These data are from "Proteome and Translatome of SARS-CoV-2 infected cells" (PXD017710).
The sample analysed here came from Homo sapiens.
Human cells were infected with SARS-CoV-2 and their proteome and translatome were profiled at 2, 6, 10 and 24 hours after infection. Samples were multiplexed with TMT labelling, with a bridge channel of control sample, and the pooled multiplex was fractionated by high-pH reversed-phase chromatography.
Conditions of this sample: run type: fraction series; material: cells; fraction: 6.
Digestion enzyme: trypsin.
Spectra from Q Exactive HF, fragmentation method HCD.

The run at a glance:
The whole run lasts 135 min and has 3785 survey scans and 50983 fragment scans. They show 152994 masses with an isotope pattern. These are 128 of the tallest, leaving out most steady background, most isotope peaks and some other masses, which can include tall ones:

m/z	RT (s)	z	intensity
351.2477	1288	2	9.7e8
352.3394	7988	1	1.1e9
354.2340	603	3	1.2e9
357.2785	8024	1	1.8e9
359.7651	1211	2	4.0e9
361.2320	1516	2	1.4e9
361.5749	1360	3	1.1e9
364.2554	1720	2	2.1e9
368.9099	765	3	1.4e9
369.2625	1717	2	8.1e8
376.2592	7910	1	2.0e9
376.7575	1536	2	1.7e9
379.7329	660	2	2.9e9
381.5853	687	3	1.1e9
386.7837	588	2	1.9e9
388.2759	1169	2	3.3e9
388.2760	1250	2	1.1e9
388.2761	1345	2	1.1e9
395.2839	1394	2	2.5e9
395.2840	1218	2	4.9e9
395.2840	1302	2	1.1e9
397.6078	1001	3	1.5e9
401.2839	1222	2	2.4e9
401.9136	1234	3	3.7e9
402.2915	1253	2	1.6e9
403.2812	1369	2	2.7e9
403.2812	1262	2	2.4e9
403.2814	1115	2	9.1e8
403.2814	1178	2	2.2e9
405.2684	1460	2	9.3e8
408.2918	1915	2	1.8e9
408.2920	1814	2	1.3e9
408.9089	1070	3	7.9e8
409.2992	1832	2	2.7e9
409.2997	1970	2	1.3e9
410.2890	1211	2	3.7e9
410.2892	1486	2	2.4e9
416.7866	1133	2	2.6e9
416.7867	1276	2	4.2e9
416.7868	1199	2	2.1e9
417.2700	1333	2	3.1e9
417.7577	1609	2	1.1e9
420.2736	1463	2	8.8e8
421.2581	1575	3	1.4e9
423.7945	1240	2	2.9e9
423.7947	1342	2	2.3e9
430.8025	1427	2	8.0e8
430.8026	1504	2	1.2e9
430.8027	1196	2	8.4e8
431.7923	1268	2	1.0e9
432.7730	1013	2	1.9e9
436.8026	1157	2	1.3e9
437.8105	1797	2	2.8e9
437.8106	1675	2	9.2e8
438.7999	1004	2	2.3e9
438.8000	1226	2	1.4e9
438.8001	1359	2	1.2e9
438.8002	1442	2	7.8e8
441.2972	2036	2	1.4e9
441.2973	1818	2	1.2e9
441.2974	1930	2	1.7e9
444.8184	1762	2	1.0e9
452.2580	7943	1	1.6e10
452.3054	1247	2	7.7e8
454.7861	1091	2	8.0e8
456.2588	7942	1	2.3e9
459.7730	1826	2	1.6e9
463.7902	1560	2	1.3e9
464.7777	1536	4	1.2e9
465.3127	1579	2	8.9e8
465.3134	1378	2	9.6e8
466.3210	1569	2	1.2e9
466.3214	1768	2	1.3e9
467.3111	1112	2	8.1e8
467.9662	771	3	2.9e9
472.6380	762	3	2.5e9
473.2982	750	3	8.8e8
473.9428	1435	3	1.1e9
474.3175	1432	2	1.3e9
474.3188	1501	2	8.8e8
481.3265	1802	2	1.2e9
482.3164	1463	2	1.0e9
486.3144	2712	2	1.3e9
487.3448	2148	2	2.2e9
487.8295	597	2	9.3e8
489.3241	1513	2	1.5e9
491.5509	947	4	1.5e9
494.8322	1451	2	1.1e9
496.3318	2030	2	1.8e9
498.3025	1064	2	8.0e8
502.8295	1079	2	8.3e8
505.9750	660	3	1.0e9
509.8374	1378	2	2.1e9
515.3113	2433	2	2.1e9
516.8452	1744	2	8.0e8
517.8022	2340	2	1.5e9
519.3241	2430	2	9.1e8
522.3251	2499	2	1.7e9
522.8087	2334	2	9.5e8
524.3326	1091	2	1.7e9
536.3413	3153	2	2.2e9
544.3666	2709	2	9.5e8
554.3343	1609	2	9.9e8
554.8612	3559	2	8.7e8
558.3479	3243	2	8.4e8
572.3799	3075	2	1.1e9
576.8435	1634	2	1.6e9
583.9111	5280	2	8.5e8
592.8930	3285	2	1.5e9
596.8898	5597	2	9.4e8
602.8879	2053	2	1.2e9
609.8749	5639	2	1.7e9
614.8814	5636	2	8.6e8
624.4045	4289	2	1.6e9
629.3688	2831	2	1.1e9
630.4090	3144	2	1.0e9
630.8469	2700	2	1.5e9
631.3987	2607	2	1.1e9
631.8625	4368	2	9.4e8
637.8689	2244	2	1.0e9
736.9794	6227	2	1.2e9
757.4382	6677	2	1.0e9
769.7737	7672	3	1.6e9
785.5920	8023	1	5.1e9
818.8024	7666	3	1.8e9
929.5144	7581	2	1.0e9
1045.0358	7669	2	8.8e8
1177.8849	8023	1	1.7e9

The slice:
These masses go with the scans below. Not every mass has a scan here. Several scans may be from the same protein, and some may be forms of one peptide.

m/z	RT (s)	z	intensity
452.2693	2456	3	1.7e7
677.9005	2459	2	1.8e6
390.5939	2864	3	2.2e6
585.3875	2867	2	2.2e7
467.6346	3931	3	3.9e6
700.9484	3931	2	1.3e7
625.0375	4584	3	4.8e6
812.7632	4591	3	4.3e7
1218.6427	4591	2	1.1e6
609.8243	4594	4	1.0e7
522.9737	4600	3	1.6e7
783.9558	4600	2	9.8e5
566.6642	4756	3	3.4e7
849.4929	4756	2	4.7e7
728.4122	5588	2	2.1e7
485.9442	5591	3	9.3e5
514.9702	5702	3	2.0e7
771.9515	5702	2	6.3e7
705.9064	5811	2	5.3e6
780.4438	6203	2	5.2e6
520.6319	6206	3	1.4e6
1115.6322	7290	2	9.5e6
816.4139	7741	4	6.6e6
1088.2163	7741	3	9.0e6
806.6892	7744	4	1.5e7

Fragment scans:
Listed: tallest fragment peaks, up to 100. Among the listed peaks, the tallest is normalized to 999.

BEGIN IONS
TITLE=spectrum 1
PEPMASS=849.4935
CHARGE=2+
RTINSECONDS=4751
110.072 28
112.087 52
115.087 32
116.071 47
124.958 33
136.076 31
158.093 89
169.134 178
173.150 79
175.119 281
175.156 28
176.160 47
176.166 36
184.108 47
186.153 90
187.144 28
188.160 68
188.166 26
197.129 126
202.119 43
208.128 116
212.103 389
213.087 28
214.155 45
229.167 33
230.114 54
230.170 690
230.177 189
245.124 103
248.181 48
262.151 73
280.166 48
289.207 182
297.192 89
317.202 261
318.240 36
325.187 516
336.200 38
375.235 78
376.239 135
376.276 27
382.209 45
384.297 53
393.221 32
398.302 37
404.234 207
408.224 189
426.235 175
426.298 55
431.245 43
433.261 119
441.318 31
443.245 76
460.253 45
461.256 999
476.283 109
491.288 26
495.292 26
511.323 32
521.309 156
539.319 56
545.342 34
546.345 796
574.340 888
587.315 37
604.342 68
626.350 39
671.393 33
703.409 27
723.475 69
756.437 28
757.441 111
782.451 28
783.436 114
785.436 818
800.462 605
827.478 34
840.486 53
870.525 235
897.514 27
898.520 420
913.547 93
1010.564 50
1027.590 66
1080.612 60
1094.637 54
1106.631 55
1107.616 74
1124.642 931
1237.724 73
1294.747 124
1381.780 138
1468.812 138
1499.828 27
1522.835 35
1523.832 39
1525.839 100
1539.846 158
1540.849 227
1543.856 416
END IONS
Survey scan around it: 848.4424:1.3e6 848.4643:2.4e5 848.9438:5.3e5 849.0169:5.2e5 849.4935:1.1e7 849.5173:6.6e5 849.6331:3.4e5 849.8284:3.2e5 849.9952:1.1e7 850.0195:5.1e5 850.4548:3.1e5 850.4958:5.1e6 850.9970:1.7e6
ID: (tmt)-SSGLPNIPVQTISR - confident, 99%
Protein: Transferrin receptor protein 1 (TFRC, P02786)
Assignments: {"R-17 immonium": 112.087, "y1-17": 158.093, "internal PV-28": 169.134, "y1": 175.119, "internal PN-28": 184.108, "internal PV": 197.129, "internal QT-28": 202.119, "internal PN": 212.103, "internal QT": 230.114, "whole tag": 230.170, "y2-17": 245.124, "y2": 262.151, "a1": 289.207, "b1": 317.202, "internal LPN": 325.187, "y3": 375.235, "a2": 376.239, "internal GLPN": 382.209, "b2": 404.234, "internal PVQT": 426.235, "a3": 433.261, "b3-18": 443.245, "b3": 461.256, "y4": 476.283, "internal PNIPV": 521.309, "internal PVQTI": 539.319, "a4": 546.345, "b4": 574.340, "y5-17": 587.315, "y5": 604.342, "internal PVQTIS": 626.350, "b5": 671.393, "y6": 703.409, "a6": 757.441, "y7-18": 782.451, "y7-17": 783.436, "b6": 785.436, "y7": 800.462, "precursor-18^2+": 840.486, "a7": 870.525, "b7": 898.520, "y8": 913.547, "y9-17": 1010.564, "y9": 1027.590, "b9": 1094.637, "y10-18": 1106.631, "y10-17": 1107.616, "y10": 1124.642, "y11": 1237.724, "y12": 1294.747, "y13": 1381.780}

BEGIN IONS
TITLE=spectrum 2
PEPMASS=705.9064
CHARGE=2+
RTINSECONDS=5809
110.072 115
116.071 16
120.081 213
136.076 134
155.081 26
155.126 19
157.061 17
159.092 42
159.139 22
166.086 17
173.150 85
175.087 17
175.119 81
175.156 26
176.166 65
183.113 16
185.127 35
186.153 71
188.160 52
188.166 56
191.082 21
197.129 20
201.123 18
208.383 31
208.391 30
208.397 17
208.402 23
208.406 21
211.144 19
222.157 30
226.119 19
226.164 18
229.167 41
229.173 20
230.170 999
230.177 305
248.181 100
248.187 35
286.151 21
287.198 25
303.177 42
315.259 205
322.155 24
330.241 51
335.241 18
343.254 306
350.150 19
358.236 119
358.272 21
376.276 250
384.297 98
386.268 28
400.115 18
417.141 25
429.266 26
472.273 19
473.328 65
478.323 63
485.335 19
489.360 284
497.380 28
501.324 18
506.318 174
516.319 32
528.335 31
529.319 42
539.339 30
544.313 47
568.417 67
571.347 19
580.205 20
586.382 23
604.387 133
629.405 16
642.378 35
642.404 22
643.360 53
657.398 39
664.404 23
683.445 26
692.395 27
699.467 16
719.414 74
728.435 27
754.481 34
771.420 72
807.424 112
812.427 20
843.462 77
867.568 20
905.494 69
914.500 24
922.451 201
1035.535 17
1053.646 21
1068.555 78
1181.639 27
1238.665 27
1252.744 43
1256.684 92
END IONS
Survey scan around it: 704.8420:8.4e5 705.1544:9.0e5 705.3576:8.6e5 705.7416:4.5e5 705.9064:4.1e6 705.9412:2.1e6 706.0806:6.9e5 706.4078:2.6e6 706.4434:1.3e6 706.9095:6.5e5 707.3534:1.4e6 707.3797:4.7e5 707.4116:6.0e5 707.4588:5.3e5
ID: (tmt)-LYWDDLK(tmt) - confident, 99%
Protein: Transferrin receptor protein 1 (TFRC, P02786)
Assignments: {"Y immonium": 136.076, "W immonium": 159.092, "whole tag": 230.170, "a1": 315.259, "b1": 343.254, "y1": 376.276, "internal WDD": 417.141, "a2": 478.323, "y2": 489.360, "b2": 506.318, "internal YWDD": 580.205, "y3-18": 586.382, "y3": 604.387, "a3": 664.404, "b3": 692.395, "y4": 719.414, "b4": 807.424, "y5": 905.494, "b5": 922.451, "b6": 1035.535, "y6": 1068.555}

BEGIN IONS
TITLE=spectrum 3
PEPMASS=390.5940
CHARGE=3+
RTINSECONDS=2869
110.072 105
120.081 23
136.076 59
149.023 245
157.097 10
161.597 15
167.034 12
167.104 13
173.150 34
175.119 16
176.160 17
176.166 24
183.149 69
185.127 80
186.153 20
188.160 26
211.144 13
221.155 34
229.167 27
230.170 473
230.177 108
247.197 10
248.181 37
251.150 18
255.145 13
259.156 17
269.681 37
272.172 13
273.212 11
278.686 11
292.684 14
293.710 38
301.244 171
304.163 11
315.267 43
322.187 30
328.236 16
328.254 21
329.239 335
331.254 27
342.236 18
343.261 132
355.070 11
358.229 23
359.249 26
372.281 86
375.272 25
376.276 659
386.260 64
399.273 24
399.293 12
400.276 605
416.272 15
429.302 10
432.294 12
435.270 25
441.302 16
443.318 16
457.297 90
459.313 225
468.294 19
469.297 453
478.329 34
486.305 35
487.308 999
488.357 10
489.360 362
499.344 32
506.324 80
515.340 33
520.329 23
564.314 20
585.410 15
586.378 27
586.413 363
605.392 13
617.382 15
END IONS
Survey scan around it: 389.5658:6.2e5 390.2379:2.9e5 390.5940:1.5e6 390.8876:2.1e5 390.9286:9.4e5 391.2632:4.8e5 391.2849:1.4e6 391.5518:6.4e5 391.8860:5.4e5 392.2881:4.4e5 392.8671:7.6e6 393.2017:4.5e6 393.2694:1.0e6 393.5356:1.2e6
ID: (tmt)-VASPPIK(tmt) - confident, 99%
Protein: Amidophosphoribosyltransferase (PPAT, Q06203)
Assignments: {"internal PI-28": 183.149, "internal PI": 211.144, "whole tag": 230.170, "y3^2+": 293.710, "a1": 301.244, "b1": 329.239, "y4^2+": 342.236, "y1-17": 359.249, "a2": 372.281, "y1": 376.276, "b2": 400.276, "a3": 459.313, "b3-18": 469.297, "b3": 487.308, "y2": 489.360, "y3": 586.413}

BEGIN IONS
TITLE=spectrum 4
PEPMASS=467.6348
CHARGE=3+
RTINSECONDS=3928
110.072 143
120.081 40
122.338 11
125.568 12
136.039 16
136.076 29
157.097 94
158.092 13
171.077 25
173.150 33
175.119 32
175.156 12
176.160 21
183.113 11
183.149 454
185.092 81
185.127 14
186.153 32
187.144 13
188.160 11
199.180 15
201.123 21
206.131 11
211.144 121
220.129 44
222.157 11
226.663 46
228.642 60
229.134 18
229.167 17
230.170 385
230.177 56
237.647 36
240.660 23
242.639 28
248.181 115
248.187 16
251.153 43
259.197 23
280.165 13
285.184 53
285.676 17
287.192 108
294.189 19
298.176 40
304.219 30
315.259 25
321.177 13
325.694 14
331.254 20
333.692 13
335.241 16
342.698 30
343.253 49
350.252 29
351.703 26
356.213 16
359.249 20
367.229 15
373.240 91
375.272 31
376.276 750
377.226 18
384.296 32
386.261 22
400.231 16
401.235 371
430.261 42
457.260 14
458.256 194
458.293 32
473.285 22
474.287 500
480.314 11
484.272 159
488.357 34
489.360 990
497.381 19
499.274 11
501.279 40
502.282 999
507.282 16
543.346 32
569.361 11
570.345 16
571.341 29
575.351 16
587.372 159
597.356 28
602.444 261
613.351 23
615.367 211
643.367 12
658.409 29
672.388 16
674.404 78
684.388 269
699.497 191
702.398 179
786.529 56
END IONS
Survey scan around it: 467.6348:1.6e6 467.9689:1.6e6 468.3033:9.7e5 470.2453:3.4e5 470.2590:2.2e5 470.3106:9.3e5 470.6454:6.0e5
ID: (tmt)-GNTISPIIK(tmt) - confident, 99%
Protein: Amidophosphoribosyltransferase (PPAT, Q06203)
Assignments: {"internal SP-28": 157.097, "internal IS-18": 183.113, "internal PI-28": 183.149, "internal SP": 185.092, "internal IS": 201.123, "internal PI": 211.144, "whole tag": 230.170, "a1": 259.197, "internal ISP-18": 280.165, "b1": 287.192, "internal ISP": 298.176, "y4^2+": 350.252, "y1-17": 359.249, "a2": 373.240, "y1": 376.276, "b2": 401.235, "a3": 474.287, "b3-18": 484.272, "y2": 489.360, "b3": 502.282, "a4": 587.372, "b4-18": 597.356, "y3": 602.444, "b4": 615.367, "a5": 674.404, "b5-18": 684.388, "y4": 699.497, "b5": 702.398, "y5": 786.529}

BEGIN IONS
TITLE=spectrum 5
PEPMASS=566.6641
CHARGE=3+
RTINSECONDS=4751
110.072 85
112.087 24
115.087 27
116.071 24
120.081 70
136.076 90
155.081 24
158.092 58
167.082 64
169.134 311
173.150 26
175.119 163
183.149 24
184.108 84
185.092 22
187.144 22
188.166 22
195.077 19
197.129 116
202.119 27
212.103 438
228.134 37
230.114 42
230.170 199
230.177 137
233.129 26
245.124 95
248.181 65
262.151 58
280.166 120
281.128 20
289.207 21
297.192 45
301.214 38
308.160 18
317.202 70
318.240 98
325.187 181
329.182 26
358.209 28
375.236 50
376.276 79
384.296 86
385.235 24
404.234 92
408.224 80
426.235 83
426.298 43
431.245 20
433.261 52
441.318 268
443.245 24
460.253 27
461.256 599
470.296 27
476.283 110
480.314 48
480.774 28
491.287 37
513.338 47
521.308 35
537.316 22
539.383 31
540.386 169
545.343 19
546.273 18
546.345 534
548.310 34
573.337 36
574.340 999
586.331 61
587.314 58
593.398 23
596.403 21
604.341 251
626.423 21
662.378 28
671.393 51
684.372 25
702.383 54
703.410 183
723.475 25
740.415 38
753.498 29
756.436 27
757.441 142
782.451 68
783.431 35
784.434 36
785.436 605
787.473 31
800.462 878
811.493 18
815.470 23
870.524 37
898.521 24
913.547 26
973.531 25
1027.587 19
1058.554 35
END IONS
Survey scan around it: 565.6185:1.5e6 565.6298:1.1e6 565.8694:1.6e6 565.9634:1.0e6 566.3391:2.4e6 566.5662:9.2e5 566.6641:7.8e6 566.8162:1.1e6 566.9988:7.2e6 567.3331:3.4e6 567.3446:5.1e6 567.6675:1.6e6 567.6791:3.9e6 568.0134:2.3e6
Same neutral mass as scan 1, at another charge and at about the same time. Shared peaks include that scan's y2, y3, y4, y5, y6, y7, y8 and y9.
ID: (tmt)-SSGLPNIPVQTISR - confident, 99%
Protein: Transferrin receptor protein 1 (TFRC, P02786)
Assignments: {"R-17 immonium": 112.087, "y1-17": 158.092, "internal PV-28": 169.134, "y1": 175.119, "internal PN-28": 184.108, "internal PV": 197.129, "internal QT-28": 202.119, "internal PN": 212.103, "internal NI": 228.134, "internal QT": 230.114, "whole tag": 230.170, "y2-17": 245.124, "y2": 262.151, "a1": 289.207, "b1": 317.202, "internal LPN": 325.187, "internal VQT": 329.182, "y3-17": 358.209, "y3": 375.236, "b2": 404.234, "internal PVQT": 426.235, "a3": 433.261, "b3-18": 443.245, "b3": 461.256, "y4": 476.283, "internal PNIPV": 521.308, "a4": 546.345, "b4": 574.340, "y5-18": 586.331, "y5-17": 587.314, "y5": 604.341, "b5": 671.393, "y6": 703.410, "a6": 757.441, "y7-18": 782.451, "y7-17": 783.431, "b6": 785.436, "y7": 800.462, "a7": 870.524, "b7": 898.521, "y8": 913.547, "y9": 1027.587}

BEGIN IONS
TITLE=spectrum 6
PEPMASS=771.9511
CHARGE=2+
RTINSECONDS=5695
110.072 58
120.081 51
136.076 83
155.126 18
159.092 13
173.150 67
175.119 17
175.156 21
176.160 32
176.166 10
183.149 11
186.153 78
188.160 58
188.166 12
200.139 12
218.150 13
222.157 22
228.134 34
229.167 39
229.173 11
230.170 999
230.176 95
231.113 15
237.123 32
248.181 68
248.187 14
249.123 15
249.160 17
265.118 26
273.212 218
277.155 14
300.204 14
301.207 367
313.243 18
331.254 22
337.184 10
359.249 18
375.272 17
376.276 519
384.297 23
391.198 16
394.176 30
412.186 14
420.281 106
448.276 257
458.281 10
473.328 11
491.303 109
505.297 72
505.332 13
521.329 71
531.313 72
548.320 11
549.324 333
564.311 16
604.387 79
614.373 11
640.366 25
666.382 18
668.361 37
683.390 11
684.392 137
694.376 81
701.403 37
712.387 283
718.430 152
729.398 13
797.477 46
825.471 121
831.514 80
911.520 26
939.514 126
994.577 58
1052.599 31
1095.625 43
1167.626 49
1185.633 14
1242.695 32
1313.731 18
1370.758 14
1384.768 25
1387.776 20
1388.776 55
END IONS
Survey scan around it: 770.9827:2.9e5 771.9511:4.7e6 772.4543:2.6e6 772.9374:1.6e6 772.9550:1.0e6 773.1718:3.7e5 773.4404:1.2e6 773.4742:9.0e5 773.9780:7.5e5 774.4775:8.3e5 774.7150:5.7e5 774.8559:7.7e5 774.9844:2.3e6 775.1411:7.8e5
ID: (tmt)-AFTYINLDK(tmt) - confident, 99%
Protein: Transferrin receptor protein 1 (TFRC, P02786)
Assignments: {"F immonium": 120.081, "Y immonium": 136.076, "internal IN-28": 200.139, "internal IN": 228.134, "whole tag": 230.170, "internal FT-18": 231.113, "internal TY-28": 237.123, "internal FT": 249.123, "internal YI-28": 249.160, "internal TY": 265.118, "a1": 273.212, "internal YI": 277.155, "b1": 301.207, "y1-17": 359.249, "y1": 376.276, "internal YIN": 391.198, "internal FTY-18": 394.176, "internal FTY": 412.186, "a2": 420.281, "b2": 448.276, "y2": 491.303, "a3": 521.329, "b3-18": 531.313, "y7^2+": 548.320, "b3": 549.324, "y3": 604.387, "a4": 684.392, "b4-18": 694.376, "y4-17": 701.403, "b4": 712.387, "y4": 718.430, "a5": 797.477, "b5": 825.471, "y5": 831.514, "a6": 911.520, "b6": 939.514, "y6": 994.577, "b7": 1052.599, "y7": 1095.625, "b8": 1167.626, "y8": 1242.695}

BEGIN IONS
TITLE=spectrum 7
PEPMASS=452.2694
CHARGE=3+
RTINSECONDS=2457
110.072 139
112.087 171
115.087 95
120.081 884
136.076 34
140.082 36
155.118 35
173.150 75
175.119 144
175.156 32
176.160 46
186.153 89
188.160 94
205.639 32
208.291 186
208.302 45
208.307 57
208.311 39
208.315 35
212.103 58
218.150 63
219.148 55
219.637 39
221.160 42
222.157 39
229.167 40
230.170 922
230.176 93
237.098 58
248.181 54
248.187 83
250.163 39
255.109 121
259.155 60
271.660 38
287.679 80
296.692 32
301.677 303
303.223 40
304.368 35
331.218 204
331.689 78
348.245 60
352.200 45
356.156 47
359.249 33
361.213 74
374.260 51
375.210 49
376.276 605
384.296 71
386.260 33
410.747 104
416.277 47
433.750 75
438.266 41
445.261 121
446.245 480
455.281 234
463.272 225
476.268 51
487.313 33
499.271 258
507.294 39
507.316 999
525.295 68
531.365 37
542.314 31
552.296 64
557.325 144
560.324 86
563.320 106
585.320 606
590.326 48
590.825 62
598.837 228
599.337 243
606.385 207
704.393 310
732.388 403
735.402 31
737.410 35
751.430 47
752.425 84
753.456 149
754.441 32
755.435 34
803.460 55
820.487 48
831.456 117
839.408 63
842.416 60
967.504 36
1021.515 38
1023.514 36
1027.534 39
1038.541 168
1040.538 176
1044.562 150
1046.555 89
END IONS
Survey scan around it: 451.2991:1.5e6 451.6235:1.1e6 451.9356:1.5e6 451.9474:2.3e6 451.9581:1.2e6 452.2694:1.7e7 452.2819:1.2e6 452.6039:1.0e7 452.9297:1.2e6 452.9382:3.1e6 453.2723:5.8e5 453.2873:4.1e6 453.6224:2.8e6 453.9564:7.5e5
ID: (tmt)-TDRFVMK(tmt) - confident, 99%
Protein: Transferrin receptor protein 1 (TFRC, P02786)
Assignments: {"R-17 immonium": 112.087, "F immonium": 120.081, "whole tag": 230.170, "b3^2+": 301.677, "a1": 303.223, "b1": 331.218, "y1-17": 359.249, "b4^2+": 375.210, "y1": 376.276, "b2": 446.245, "y5^2+": 455.281, "y2": 507.316, "b3-17": 585.320, "y3": 606.385, "b4-17": 732.388, "y4": 753.456, "b5-17": 831.456}

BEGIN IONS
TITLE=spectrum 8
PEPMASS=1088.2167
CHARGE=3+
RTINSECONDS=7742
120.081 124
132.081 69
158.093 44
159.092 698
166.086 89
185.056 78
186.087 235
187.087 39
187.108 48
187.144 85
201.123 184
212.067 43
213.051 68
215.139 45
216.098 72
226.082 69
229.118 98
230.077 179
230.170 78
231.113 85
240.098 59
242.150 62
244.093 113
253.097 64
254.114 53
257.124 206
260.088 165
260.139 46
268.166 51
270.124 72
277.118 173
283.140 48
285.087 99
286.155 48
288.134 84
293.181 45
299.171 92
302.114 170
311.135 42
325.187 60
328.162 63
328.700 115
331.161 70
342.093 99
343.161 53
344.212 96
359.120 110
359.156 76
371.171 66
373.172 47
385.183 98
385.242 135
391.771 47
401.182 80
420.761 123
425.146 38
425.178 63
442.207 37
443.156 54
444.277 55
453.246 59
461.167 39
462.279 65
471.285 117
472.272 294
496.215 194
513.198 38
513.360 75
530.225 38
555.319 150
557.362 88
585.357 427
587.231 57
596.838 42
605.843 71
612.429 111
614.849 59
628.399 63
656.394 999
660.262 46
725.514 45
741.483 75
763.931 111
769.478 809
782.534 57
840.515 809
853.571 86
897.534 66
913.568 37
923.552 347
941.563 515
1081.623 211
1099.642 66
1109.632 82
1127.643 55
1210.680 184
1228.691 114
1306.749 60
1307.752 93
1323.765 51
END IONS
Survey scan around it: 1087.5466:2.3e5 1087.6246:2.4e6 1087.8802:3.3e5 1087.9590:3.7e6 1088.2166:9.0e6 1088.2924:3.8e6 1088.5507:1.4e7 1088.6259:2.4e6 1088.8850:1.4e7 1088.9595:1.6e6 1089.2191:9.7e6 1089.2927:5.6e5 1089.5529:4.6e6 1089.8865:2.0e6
ID: (tmt)-NQLALATWTIQGAANALSGDVWDIDNEF - fairly confident, 90%
Protein: Transferrin receptor protein 1 (TFRC, P02786)
Assignments: {"F immonium": 120.081, "internal QG-28": 158.093, "W immonium": 159.092, "y1": 166.086, "internal QG": 186.087, "internal TI-28": 187.144, "internal LS": 201.123, "internal TI": 215.139, "internal NE-28": 216.098, "internal NE-18": 226.082, "internal DI": 229.118, "internal DN": 230.077, "whole tag": 230.170, "internal QL": 242.150, "internal NE": 244.093, "internal QGA": 257.124, "internal SGD": 260.088, "internal TW-28": 260.139, "internal TW-18": 270.124, "y2-18": 277.118, "internal VW": 286.155, "internal TW": 288.134, "internal IQG": 299.171, "internal WD": 302.114, "internal QGAA": 328.162, "internal IDN": 343.161, "b1": 344.212, "internal DNE": 359.120, "internal SGDV": 359.156, "internal LSGD": 373.172, "internal DVW": 401.182, "a2": 444.277, "b2": 472.272, "internal WDID": 530.225, "a3": 557.362, "b3": 585.357, "a4": 628.399, "b4": 656.394, "a5": 741.483, "b5": 769.478, "b6": 840.515, "a7": 913.568, "b7-18": 923.552, "b7": 941.563, "a8": 1099.642, "b8-18": 1109.632, "b8": 1127.643, "b9-18": 1210.680, "b9": 1228.691, "b10-18": 1323.765}
Further peaks fit a co-eluting peptide: (tmt)-IVAVIGAVVDVQFDEGLPPILNALEVQGR, 3+, precursor 1087.62. Ions: b3 513.360, b4 612.429, b5 725.514, b6 782.534, b7 853.571, y12 1306.749

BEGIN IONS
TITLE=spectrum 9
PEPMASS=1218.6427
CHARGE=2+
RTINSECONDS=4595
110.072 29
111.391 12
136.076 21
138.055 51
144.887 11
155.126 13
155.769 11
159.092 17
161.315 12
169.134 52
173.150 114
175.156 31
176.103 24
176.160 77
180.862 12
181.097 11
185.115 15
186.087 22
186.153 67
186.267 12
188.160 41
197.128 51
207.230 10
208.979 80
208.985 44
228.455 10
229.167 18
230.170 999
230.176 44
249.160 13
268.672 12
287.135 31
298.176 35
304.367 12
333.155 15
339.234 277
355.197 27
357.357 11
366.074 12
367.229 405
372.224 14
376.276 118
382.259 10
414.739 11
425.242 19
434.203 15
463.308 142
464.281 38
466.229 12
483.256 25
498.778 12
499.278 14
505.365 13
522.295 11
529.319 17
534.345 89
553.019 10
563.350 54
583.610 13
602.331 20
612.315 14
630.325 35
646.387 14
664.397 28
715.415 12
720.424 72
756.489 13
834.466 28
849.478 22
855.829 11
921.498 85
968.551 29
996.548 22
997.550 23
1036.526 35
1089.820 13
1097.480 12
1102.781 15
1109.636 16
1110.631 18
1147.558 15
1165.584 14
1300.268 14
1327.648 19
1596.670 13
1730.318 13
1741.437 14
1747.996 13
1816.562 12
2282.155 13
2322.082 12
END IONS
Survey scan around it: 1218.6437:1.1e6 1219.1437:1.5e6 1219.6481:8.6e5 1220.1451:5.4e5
ID: (tmt)-HPVTGQFLYQDSNWASK(tmt) - confident, 99%
Protein: Transferrin receptor protein 1 (TFRC, P02786)
Assignments: {"H immonium": 110.072, "Y immonium": 136.076, "W immonium": 159.092, "whole tag": 230.170, "internal TGQ": 287.135, "internal PVT": 298.176, "internal GQF": 333.155, "a1": 339.234, "internal PVTG": 355.197, "b1": 367.229, "y1": 376.276, "internal TGQF": 434.203, "y2": 463.308, "b2": 464.281, "internal PVTGQ": 483.256, "y3": 534.345, "b3": 563.350, "internal PVTGQF": 630.325, "b4-18": 646.387, "b4": 664.397, "y4": 720.424, "y5": 834.466, "b6": 849.478, "y6": 921.498, "a7": 968.551, "b7": 996.548, "b7 isotope": 997.550, "y7": 1036.526, "b8": 1109.636, "b8 isotope": 1110.631, "y8-17": 1147.558, "y9": 1327.648}

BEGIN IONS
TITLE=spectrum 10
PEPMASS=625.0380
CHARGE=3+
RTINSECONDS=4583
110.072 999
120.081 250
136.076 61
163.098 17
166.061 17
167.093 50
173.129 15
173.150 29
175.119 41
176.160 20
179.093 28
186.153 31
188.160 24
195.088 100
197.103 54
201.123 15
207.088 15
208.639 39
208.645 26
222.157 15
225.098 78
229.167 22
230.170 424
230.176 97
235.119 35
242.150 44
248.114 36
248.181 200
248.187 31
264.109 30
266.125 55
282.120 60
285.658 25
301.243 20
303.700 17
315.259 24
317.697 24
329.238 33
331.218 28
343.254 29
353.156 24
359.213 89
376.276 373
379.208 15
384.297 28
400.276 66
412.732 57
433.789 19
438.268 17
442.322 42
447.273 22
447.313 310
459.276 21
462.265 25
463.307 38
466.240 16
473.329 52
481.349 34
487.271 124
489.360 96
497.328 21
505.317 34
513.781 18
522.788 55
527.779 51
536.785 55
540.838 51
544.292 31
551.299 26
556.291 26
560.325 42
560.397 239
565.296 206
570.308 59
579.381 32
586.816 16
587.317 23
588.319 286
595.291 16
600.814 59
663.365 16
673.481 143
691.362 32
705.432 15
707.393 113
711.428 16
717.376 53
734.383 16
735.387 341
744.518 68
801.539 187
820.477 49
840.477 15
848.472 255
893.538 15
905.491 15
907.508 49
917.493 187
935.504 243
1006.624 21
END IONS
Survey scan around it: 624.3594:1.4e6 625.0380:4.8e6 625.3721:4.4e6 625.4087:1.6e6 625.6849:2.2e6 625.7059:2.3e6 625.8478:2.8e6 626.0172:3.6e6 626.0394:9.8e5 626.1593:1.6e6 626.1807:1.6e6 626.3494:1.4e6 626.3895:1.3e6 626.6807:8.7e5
ID: (tmt)-EQTFLSHGALLAK(tmt) - confident, 99%
Protein: All trans-polyprenyl-diphosphate synthase PDSS2 (PDSS2, Q86YH6)
Assignments: {"H immonium": 110.072, "F immonium": 120.081, "internal HG-28": 167.093, "internal LS-28": 173.129, "internal HG": 195.088, "internal SH-28": 197.103, "internal LS": 201.123, "internal SH-18": 207.088, "internal SH": 225.098, "whole tag": 230.170, "internal GAL": 242.150, "internal SHG-18": 264.109, "internal HGA": 266.125, "internal SHG": 282.120, "a1": 331.218, "internal SHGA": 353.156, "b1": 359.213, "y1": 376.276, "internal HGAL": 379.208, "y2": 447.313, "a2": 459.276, "b2": 487.271, "b7-18^2+": 527.779, "b7^2+": 536.785, "b8-18^2+": 556.291, "a3": 560.325, "y3": 560.397, "b8^2+": 565.296, "b3-18": 570.308, "b3": 588.319, "b9^2+": 600.814, "y4": 673.481, "a4": 707.393, "b4-18": 717.376, "b4": 735.387, "y5": 744.518, "y6": 801.539, "a5": 820.477, "b5": 848.472, "a6": 907.508, "b6-18": 917.493, "b6": 935.504}

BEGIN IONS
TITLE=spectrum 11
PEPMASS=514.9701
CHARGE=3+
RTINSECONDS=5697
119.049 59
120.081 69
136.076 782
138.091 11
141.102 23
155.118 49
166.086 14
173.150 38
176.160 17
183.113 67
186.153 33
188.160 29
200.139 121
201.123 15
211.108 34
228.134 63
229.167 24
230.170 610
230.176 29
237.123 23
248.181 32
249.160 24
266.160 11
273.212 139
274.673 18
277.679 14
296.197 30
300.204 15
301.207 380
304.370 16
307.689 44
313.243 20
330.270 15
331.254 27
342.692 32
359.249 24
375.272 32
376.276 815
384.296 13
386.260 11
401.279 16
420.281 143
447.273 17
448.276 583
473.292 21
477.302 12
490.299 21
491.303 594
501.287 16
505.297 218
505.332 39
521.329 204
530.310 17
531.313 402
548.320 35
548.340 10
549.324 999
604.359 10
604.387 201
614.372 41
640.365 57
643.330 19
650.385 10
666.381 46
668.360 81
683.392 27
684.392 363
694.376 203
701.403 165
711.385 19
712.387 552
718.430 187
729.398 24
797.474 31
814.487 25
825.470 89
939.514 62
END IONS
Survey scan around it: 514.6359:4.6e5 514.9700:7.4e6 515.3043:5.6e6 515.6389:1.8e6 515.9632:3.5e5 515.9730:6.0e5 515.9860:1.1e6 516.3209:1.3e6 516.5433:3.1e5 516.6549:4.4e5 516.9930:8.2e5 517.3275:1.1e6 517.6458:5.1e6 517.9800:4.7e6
Same neutral mass as scan 6, at another charge and at about the same time. Recurring here: scan 6's b4, b5, b6, y1, y2, y3, y4 and y7^2+.
ID: (tmt)-AFTYINLDK(tmt) - confident, 99%
Protein: Transferrin receptor protein 1 (TFRC, P02786)
Assignments: {"F immonium": 120.081, "Y immonium": 136.076, "internal IN-28": 200.139, "internal IN": 228.134, "whole tag": 230.170, "a1": 273.212, "b1": 301.207, "y1-17": 359.249, "y1": 376.276, "a2": 420.281, "b2": 448.276, "y2-18": 473.292, "y2": 491.303, "a3": 521.329, "b3-18": 531.313, "y7^2+": 548.320, "b3": 549.324, "y3": 604.387, "a4": 684.392, "b4-18": 694.376, "y4-17": 701.403, "b4": 712.387, "y4": 718.430, "a5": 797.474, "y5-17": 814.487, "b5": 825.470, "b6": 939.514}

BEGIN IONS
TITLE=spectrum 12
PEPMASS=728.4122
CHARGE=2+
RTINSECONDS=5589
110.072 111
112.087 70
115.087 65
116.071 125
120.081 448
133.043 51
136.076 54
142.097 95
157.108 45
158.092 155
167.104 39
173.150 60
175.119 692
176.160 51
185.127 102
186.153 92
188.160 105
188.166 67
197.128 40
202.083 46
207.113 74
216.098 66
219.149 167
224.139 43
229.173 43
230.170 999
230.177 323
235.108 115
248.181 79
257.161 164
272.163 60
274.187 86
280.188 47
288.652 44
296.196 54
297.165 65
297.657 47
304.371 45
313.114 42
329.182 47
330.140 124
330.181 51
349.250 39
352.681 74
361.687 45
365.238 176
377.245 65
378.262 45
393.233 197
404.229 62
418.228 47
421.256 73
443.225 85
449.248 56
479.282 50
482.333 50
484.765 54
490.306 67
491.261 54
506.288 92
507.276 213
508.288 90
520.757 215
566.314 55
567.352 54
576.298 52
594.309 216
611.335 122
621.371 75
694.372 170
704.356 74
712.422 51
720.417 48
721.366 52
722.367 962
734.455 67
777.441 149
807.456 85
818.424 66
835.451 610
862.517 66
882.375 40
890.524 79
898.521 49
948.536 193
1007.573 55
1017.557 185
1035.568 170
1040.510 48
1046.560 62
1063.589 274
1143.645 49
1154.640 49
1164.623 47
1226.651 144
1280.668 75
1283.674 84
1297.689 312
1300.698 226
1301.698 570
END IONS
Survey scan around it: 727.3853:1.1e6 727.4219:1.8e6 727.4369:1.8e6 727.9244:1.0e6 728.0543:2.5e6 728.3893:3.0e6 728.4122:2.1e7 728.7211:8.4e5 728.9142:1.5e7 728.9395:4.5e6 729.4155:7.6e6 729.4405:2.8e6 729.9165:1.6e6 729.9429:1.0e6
ID: (tmt)-YNSQLLSFVR - confident, 99%
Protein: Transferrin receptor protein 1 (TFRC, P02786)
Assignments: {"R-17 immonium": 112.087, "F immonium": 120.081, "Y immonium": 136.076, "y1-18": 157.108, "y1-17": 158.092, "y1": 175.119, "internal NS": 202.083, "internal SF-28": 207.113, "internal SQ": 216.098, "whole tag": 230.170, "internal SF": 235.108, "y2-17": 257.161, "y2": 274.187, "internal SQL": 329.182, "internal NSQ": 330.140, "a1": 365.238, "b1": 393.233, "y3-17": 404.229, "y3": 421.256, "internal NSQL": 443.225, "a2": 479.282, "y4-17": 491.261, "b2": 507.276, "y4": 508.288, "a3": 566.314, "b3-18": 576.298, "b3": 594.309, "y5": 621.371, "a4": 694.372, "b4-18": 704.356, "b4": 722.367, "y6": 734.455, "a5": 807.456, "b5-17": 818.424, "b5": 835.451, "y7": 862.517, "b6": 948.536, "a7": 1007.573, "b7-18": 1017.557, "b7": 1035.568, "y9-17": 1046.560, "y9": 1063.589, "b8-18": 1164.623}

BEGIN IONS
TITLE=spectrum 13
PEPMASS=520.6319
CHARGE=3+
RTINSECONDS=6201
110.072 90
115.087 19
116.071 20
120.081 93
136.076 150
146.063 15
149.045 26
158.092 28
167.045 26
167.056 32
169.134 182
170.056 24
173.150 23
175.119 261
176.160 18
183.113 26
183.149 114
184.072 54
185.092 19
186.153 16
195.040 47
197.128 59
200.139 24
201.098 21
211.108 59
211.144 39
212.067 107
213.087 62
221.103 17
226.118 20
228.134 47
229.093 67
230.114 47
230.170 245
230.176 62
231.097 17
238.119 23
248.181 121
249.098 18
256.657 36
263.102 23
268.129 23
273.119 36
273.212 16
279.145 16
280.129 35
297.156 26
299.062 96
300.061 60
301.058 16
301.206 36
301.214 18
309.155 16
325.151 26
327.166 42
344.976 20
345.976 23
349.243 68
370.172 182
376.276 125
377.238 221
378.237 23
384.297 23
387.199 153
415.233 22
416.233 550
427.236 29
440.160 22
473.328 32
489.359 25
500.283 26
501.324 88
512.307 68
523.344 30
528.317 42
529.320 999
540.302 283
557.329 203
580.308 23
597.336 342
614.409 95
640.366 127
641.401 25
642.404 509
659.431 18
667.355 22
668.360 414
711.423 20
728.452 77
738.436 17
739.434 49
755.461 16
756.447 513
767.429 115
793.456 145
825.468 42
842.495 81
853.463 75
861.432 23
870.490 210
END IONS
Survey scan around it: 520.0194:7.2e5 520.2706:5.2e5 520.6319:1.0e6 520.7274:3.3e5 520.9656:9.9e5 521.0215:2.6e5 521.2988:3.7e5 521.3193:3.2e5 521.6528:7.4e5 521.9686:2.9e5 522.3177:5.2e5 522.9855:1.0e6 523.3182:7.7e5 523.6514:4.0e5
ID: (tmt)-FYQVPVPLPDR - confident, 99%
Protein: Small ribosomal subunit protein uS7m (MRPS7, Q9Y2R9)
Assignments: {"F immonium": 120.081, "Y immonium": 136.076, "y1-17": 158.092, "y1": 175.119, "whole tag": 230.170, "y2-17": 273.119, "a1": 349.243, "y3-17": 370.172, "b1": 377.238, "y3": 387.199, "y4": 500.283, "a2": 512.307, "b2": 540.302, "y5-17": 580.308, "y5": 597.336, "a3": 640.366, "b3": 668.360, "a4": 739.434, "b4": 767.429, "y7": 793.456}

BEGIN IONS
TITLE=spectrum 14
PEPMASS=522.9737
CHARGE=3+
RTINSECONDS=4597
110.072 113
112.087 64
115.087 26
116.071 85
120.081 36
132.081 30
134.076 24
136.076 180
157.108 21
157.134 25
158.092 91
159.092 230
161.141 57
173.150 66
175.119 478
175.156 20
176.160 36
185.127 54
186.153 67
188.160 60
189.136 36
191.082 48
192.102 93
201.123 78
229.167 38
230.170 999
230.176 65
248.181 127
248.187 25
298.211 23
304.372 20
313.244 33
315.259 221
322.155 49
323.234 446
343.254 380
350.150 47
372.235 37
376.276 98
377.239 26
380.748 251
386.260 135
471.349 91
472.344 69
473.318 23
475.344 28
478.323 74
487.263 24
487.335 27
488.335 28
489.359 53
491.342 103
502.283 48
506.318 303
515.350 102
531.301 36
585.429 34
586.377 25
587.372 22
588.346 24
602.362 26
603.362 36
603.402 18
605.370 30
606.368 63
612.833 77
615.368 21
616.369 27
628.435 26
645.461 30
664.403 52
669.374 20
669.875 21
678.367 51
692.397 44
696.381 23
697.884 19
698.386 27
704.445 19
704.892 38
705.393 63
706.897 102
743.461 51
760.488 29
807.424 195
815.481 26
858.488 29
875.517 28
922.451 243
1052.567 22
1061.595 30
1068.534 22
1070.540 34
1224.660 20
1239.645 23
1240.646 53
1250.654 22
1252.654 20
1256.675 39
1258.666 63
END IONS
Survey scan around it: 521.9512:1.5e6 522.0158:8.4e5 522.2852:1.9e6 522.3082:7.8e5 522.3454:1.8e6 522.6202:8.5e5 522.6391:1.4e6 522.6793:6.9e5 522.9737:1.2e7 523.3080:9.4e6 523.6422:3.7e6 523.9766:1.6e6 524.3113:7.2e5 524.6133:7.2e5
Compared with scan 2, the neutral mass is about 156.10 Da heavier. Shared peaks include that scan's b1, b2, b3, b4 and b5. Moved by the same mass: that scan's y2 to 645.461 (y3 here), y3 to 760.488 (y4 here), y4 to 875.517 (y5 here), y5 to 1061.595 (y6 here), y6 to 1224.660 (y7 here).
ID: (tmt)-LYWDDLK(tmt)R - confident, 99%
Protein: Transferrin receptor protein 1 (TFRC, P02786)
Assignments: {"R-17 immonium": 112.087, "Y immonium": 136.076, "y1-18": 157.108, "y1-17": 158.092, "W immonium": 159.092, "y1": 175.119, "whole tag": 230.170, "a1": 315.259, "internal YW-28": 322.155, "y3^2+": 323.234, "b1": 343.254, "internal YW": 350.150, "y4-17^2+": 372.235, "y4^2+": 380.748, "internal LK(tmt)": 471.349, "a2": 478.323, "b2": 506.318, "y2-17": 515.350, "y6^2+": 531.301, "internal DLK(tmt)": 586.377, "y7^2+": 612.833, "y3-17": 628.435, "y3": 645.461, "a3": 664.403, "b3": 692.397, "y4-17": 743.461, "y4": 760.488, "b4": 807.424, "y5-17": 858.488, "y5": 875.517, "b5": 922.451, "y6": 1061.595, "y7": 1224.660}

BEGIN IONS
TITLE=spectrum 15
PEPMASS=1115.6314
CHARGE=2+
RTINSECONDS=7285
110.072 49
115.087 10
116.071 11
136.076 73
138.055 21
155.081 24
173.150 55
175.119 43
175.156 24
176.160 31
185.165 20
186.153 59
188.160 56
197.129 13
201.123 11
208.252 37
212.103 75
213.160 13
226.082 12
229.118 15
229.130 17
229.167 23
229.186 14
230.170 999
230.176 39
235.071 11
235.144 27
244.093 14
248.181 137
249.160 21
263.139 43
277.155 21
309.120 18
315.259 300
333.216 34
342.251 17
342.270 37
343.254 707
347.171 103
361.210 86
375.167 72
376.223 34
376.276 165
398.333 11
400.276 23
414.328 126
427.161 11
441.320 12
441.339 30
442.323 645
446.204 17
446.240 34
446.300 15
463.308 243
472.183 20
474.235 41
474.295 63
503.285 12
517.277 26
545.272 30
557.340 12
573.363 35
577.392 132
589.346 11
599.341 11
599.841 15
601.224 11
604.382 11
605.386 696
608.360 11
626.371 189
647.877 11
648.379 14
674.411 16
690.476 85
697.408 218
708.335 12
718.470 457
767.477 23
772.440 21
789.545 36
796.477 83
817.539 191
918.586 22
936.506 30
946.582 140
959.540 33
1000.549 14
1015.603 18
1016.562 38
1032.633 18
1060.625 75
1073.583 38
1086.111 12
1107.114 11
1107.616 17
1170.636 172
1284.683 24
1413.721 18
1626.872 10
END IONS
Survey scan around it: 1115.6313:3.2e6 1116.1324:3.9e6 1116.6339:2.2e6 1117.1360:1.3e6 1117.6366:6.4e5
ID: (tmt)-LVYLVENPGGYVAYSK(tmt) - confident, 99%
Protein: Transferrin receptor protein 1 (TFRC, P02786)
Assignments: {"Y immonium": 136.076, "internal PG": 155.081, "internal LV-28": 185.165, "internal VE-28": 201.123, "internal NP": 212.103, "internal LV": 213.160, "internal EN-18": 226.082, "internal VE": 229.118, "whole tag": 230.170, "internal VY-28": 235.144, "internal EN": 244.093, "internal YL-28": 249.160, "internal VY": 263.139, "internal YL": 277.155, "a1": 315.259, "b1": 343.254, "internal PGGY": 375.167, "internal VYL": 376.223, "y1": 376.276, "a2": 414.328, "b2": 442.323, "y2": 463.308, "internal PGGYV": 474.235, "internal PGGYVA": 545.272, "a3": 577.392, "b3": 605.386, "y3-18": 608.360, "y3": 626.371, "a4": 690.476, "y4": 697.408, "b4": 718.470, "a5": 789.545, "y5": 796.477, "b5": 817.539, "a6": 918.586, "b6": 946.582, "y6": 959.540, "y7": 1016.562, "a7": 1032.633, "b7": 1060.625, "y8": 1073.583, "precursor-17^2+": 1107.114, "precursor-17^2+ isotope": 1107.616, "y9": 1170.636, "y10": 1284.683, "y11": 1413.721}

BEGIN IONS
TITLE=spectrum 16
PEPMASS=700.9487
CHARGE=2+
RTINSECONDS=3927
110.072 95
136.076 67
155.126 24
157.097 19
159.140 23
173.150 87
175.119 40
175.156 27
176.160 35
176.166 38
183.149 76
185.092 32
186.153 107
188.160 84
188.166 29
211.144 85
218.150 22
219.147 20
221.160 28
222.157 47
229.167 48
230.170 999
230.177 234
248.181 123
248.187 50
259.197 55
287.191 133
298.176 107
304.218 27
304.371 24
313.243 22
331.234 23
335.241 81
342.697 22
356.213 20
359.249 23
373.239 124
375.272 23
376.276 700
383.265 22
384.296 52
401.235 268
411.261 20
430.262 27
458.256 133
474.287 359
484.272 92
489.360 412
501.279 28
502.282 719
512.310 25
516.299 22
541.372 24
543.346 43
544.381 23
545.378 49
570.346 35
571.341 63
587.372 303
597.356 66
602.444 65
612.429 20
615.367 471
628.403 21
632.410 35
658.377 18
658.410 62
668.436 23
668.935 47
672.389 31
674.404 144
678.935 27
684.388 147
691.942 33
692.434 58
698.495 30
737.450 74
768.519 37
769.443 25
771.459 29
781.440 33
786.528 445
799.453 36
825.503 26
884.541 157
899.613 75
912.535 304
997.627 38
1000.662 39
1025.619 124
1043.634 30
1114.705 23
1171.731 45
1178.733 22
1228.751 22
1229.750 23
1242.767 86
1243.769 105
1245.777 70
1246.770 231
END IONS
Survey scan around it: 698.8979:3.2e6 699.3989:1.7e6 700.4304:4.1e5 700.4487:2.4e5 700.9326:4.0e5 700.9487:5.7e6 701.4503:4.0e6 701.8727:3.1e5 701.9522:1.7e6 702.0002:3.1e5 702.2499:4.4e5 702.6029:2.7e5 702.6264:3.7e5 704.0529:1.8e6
The same neutral mass as scan 4, at another charge and at about the same time. Shared peaks include scan 4's b1, b2, b3, b4, y1, y2, y3 and y5.
ID: (tmt)-GNTISPIIK(tmt) - confident, 99%
Protein: Amidophosphoribosyltransferase (PPAT, Q06203)
Assignments: {"internal SP-28": 157.097, "internal PI-28": 183.149, "internal SP": 185.092, "internal PI": 211.144, "whole tag": 230.170, "a1": 259.197, "b1": 287.191, "internal ISP": 298.176, "y1-17": 359.249, "a2": 373.239, "y1": 376.276, "b2": 401.235, "internal ISPI": 411.261, "a3": 474.287, "b3-18": 484.272, "y2": 489.360, "b3": 502.282, "a4": 587.372, "b4-18": 597.356, "y3": 602.444, "b4": 615.367, "b5-18": 684.388, "precursor-18^2+": 691.942, "precursor-17^2+": 692.434, "y5-18": 768.519, "a6": 771.459, "b6-18": 781.440, "y5": 786.528, "b6": 799.453, "a7": 884.541, "y6": 899.613, "b7": 912.535, "a8": 997.627, "y7": 1000.662, "b8": 1025.619, "y8": 1114.705}

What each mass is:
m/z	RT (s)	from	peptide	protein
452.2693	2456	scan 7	(tmt)-TDRFVMK(tmt)	TFRC
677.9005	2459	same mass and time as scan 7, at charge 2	(tmt)-TDRFVMK(tmt)	TFRC
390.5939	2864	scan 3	(tmt)-VASPPIK(tmt)	PPAT
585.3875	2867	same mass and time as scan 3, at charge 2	(tmt)-VASPPIK(tmt)	PPAT
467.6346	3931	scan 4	(tmt)-GNTISPIIK(tmt)	PPAT
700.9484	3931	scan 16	(tmt)-GNTISPIIK(tmt)	PPAT
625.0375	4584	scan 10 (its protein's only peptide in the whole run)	(tmt)-EQTFLSHGALLAK(tmt)	PDSS2 (rests on one peptide)
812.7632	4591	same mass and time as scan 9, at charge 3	(tmt)-HPVTGQFLYQDSNWASK(tmt)	TFRC
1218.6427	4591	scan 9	(tmt)-HPVTGQFLYQDSNWASK(tmt)	TFRC
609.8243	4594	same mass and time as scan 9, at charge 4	(tmt)-HPVTGQFLYQDSNWASK(tmt)	TFRC
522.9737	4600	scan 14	(tmt)-LYWDDLK(tmt)R	TFRC
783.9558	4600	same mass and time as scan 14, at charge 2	(tmt)-LYWDDLK(tmt)R	TFRC
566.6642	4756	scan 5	(tmt)-SSGLPNIPVQTISR	TFRC
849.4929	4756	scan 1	(tmt)-SSGLPNIPVQTISR	TFRC
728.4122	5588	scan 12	(tmt)-YNSQLLSFVR	TFRC
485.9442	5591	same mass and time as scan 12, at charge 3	(tmt)-YNSQLLSFVR	TFRC
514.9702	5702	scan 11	(tmt)-AFTYINLDK(tmt)	TFRC
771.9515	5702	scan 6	(tmt)-AFTYINLDK(tmt)	TFRC
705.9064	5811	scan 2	(tmt)-LYWDDLK(tmt)	TFRC
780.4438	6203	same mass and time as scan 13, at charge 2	(tmt)-FYQVPVPLPDR	MRPS7
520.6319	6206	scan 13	(tmt)-FYQVPVPLPDR	MRPS7
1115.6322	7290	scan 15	(tmt)-LVYLVENPGGYVAYSK(tmt)	TFRC
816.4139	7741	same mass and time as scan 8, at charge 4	(tmt)-NQLALATWTIQGAANALSGDVWDIDNEF	TFRC
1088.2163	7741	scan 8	(tmt)-NQLALATWTIQGAANALSGDVWDIDNEF	TFRC
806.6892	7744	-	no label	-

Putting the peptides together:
- Scans 1, 2, 5, 6, 7, 8, 9, 11, 12, 14 and 15: 9 peptides of Transferrin receptor protein 1 (TFRC, P02786). These scans cover residues 122-129, 209-224, 326-339, 478-486, 515-531, 614-623, 666-672 and 733-760 of its 760 residues.
- Scans 3, 4 and 16: 2 peptides of Amidophosphoribosyltransferase (PPAT, Q06203). These scans cover residues 395-403 and 417-423 of its 517 residues.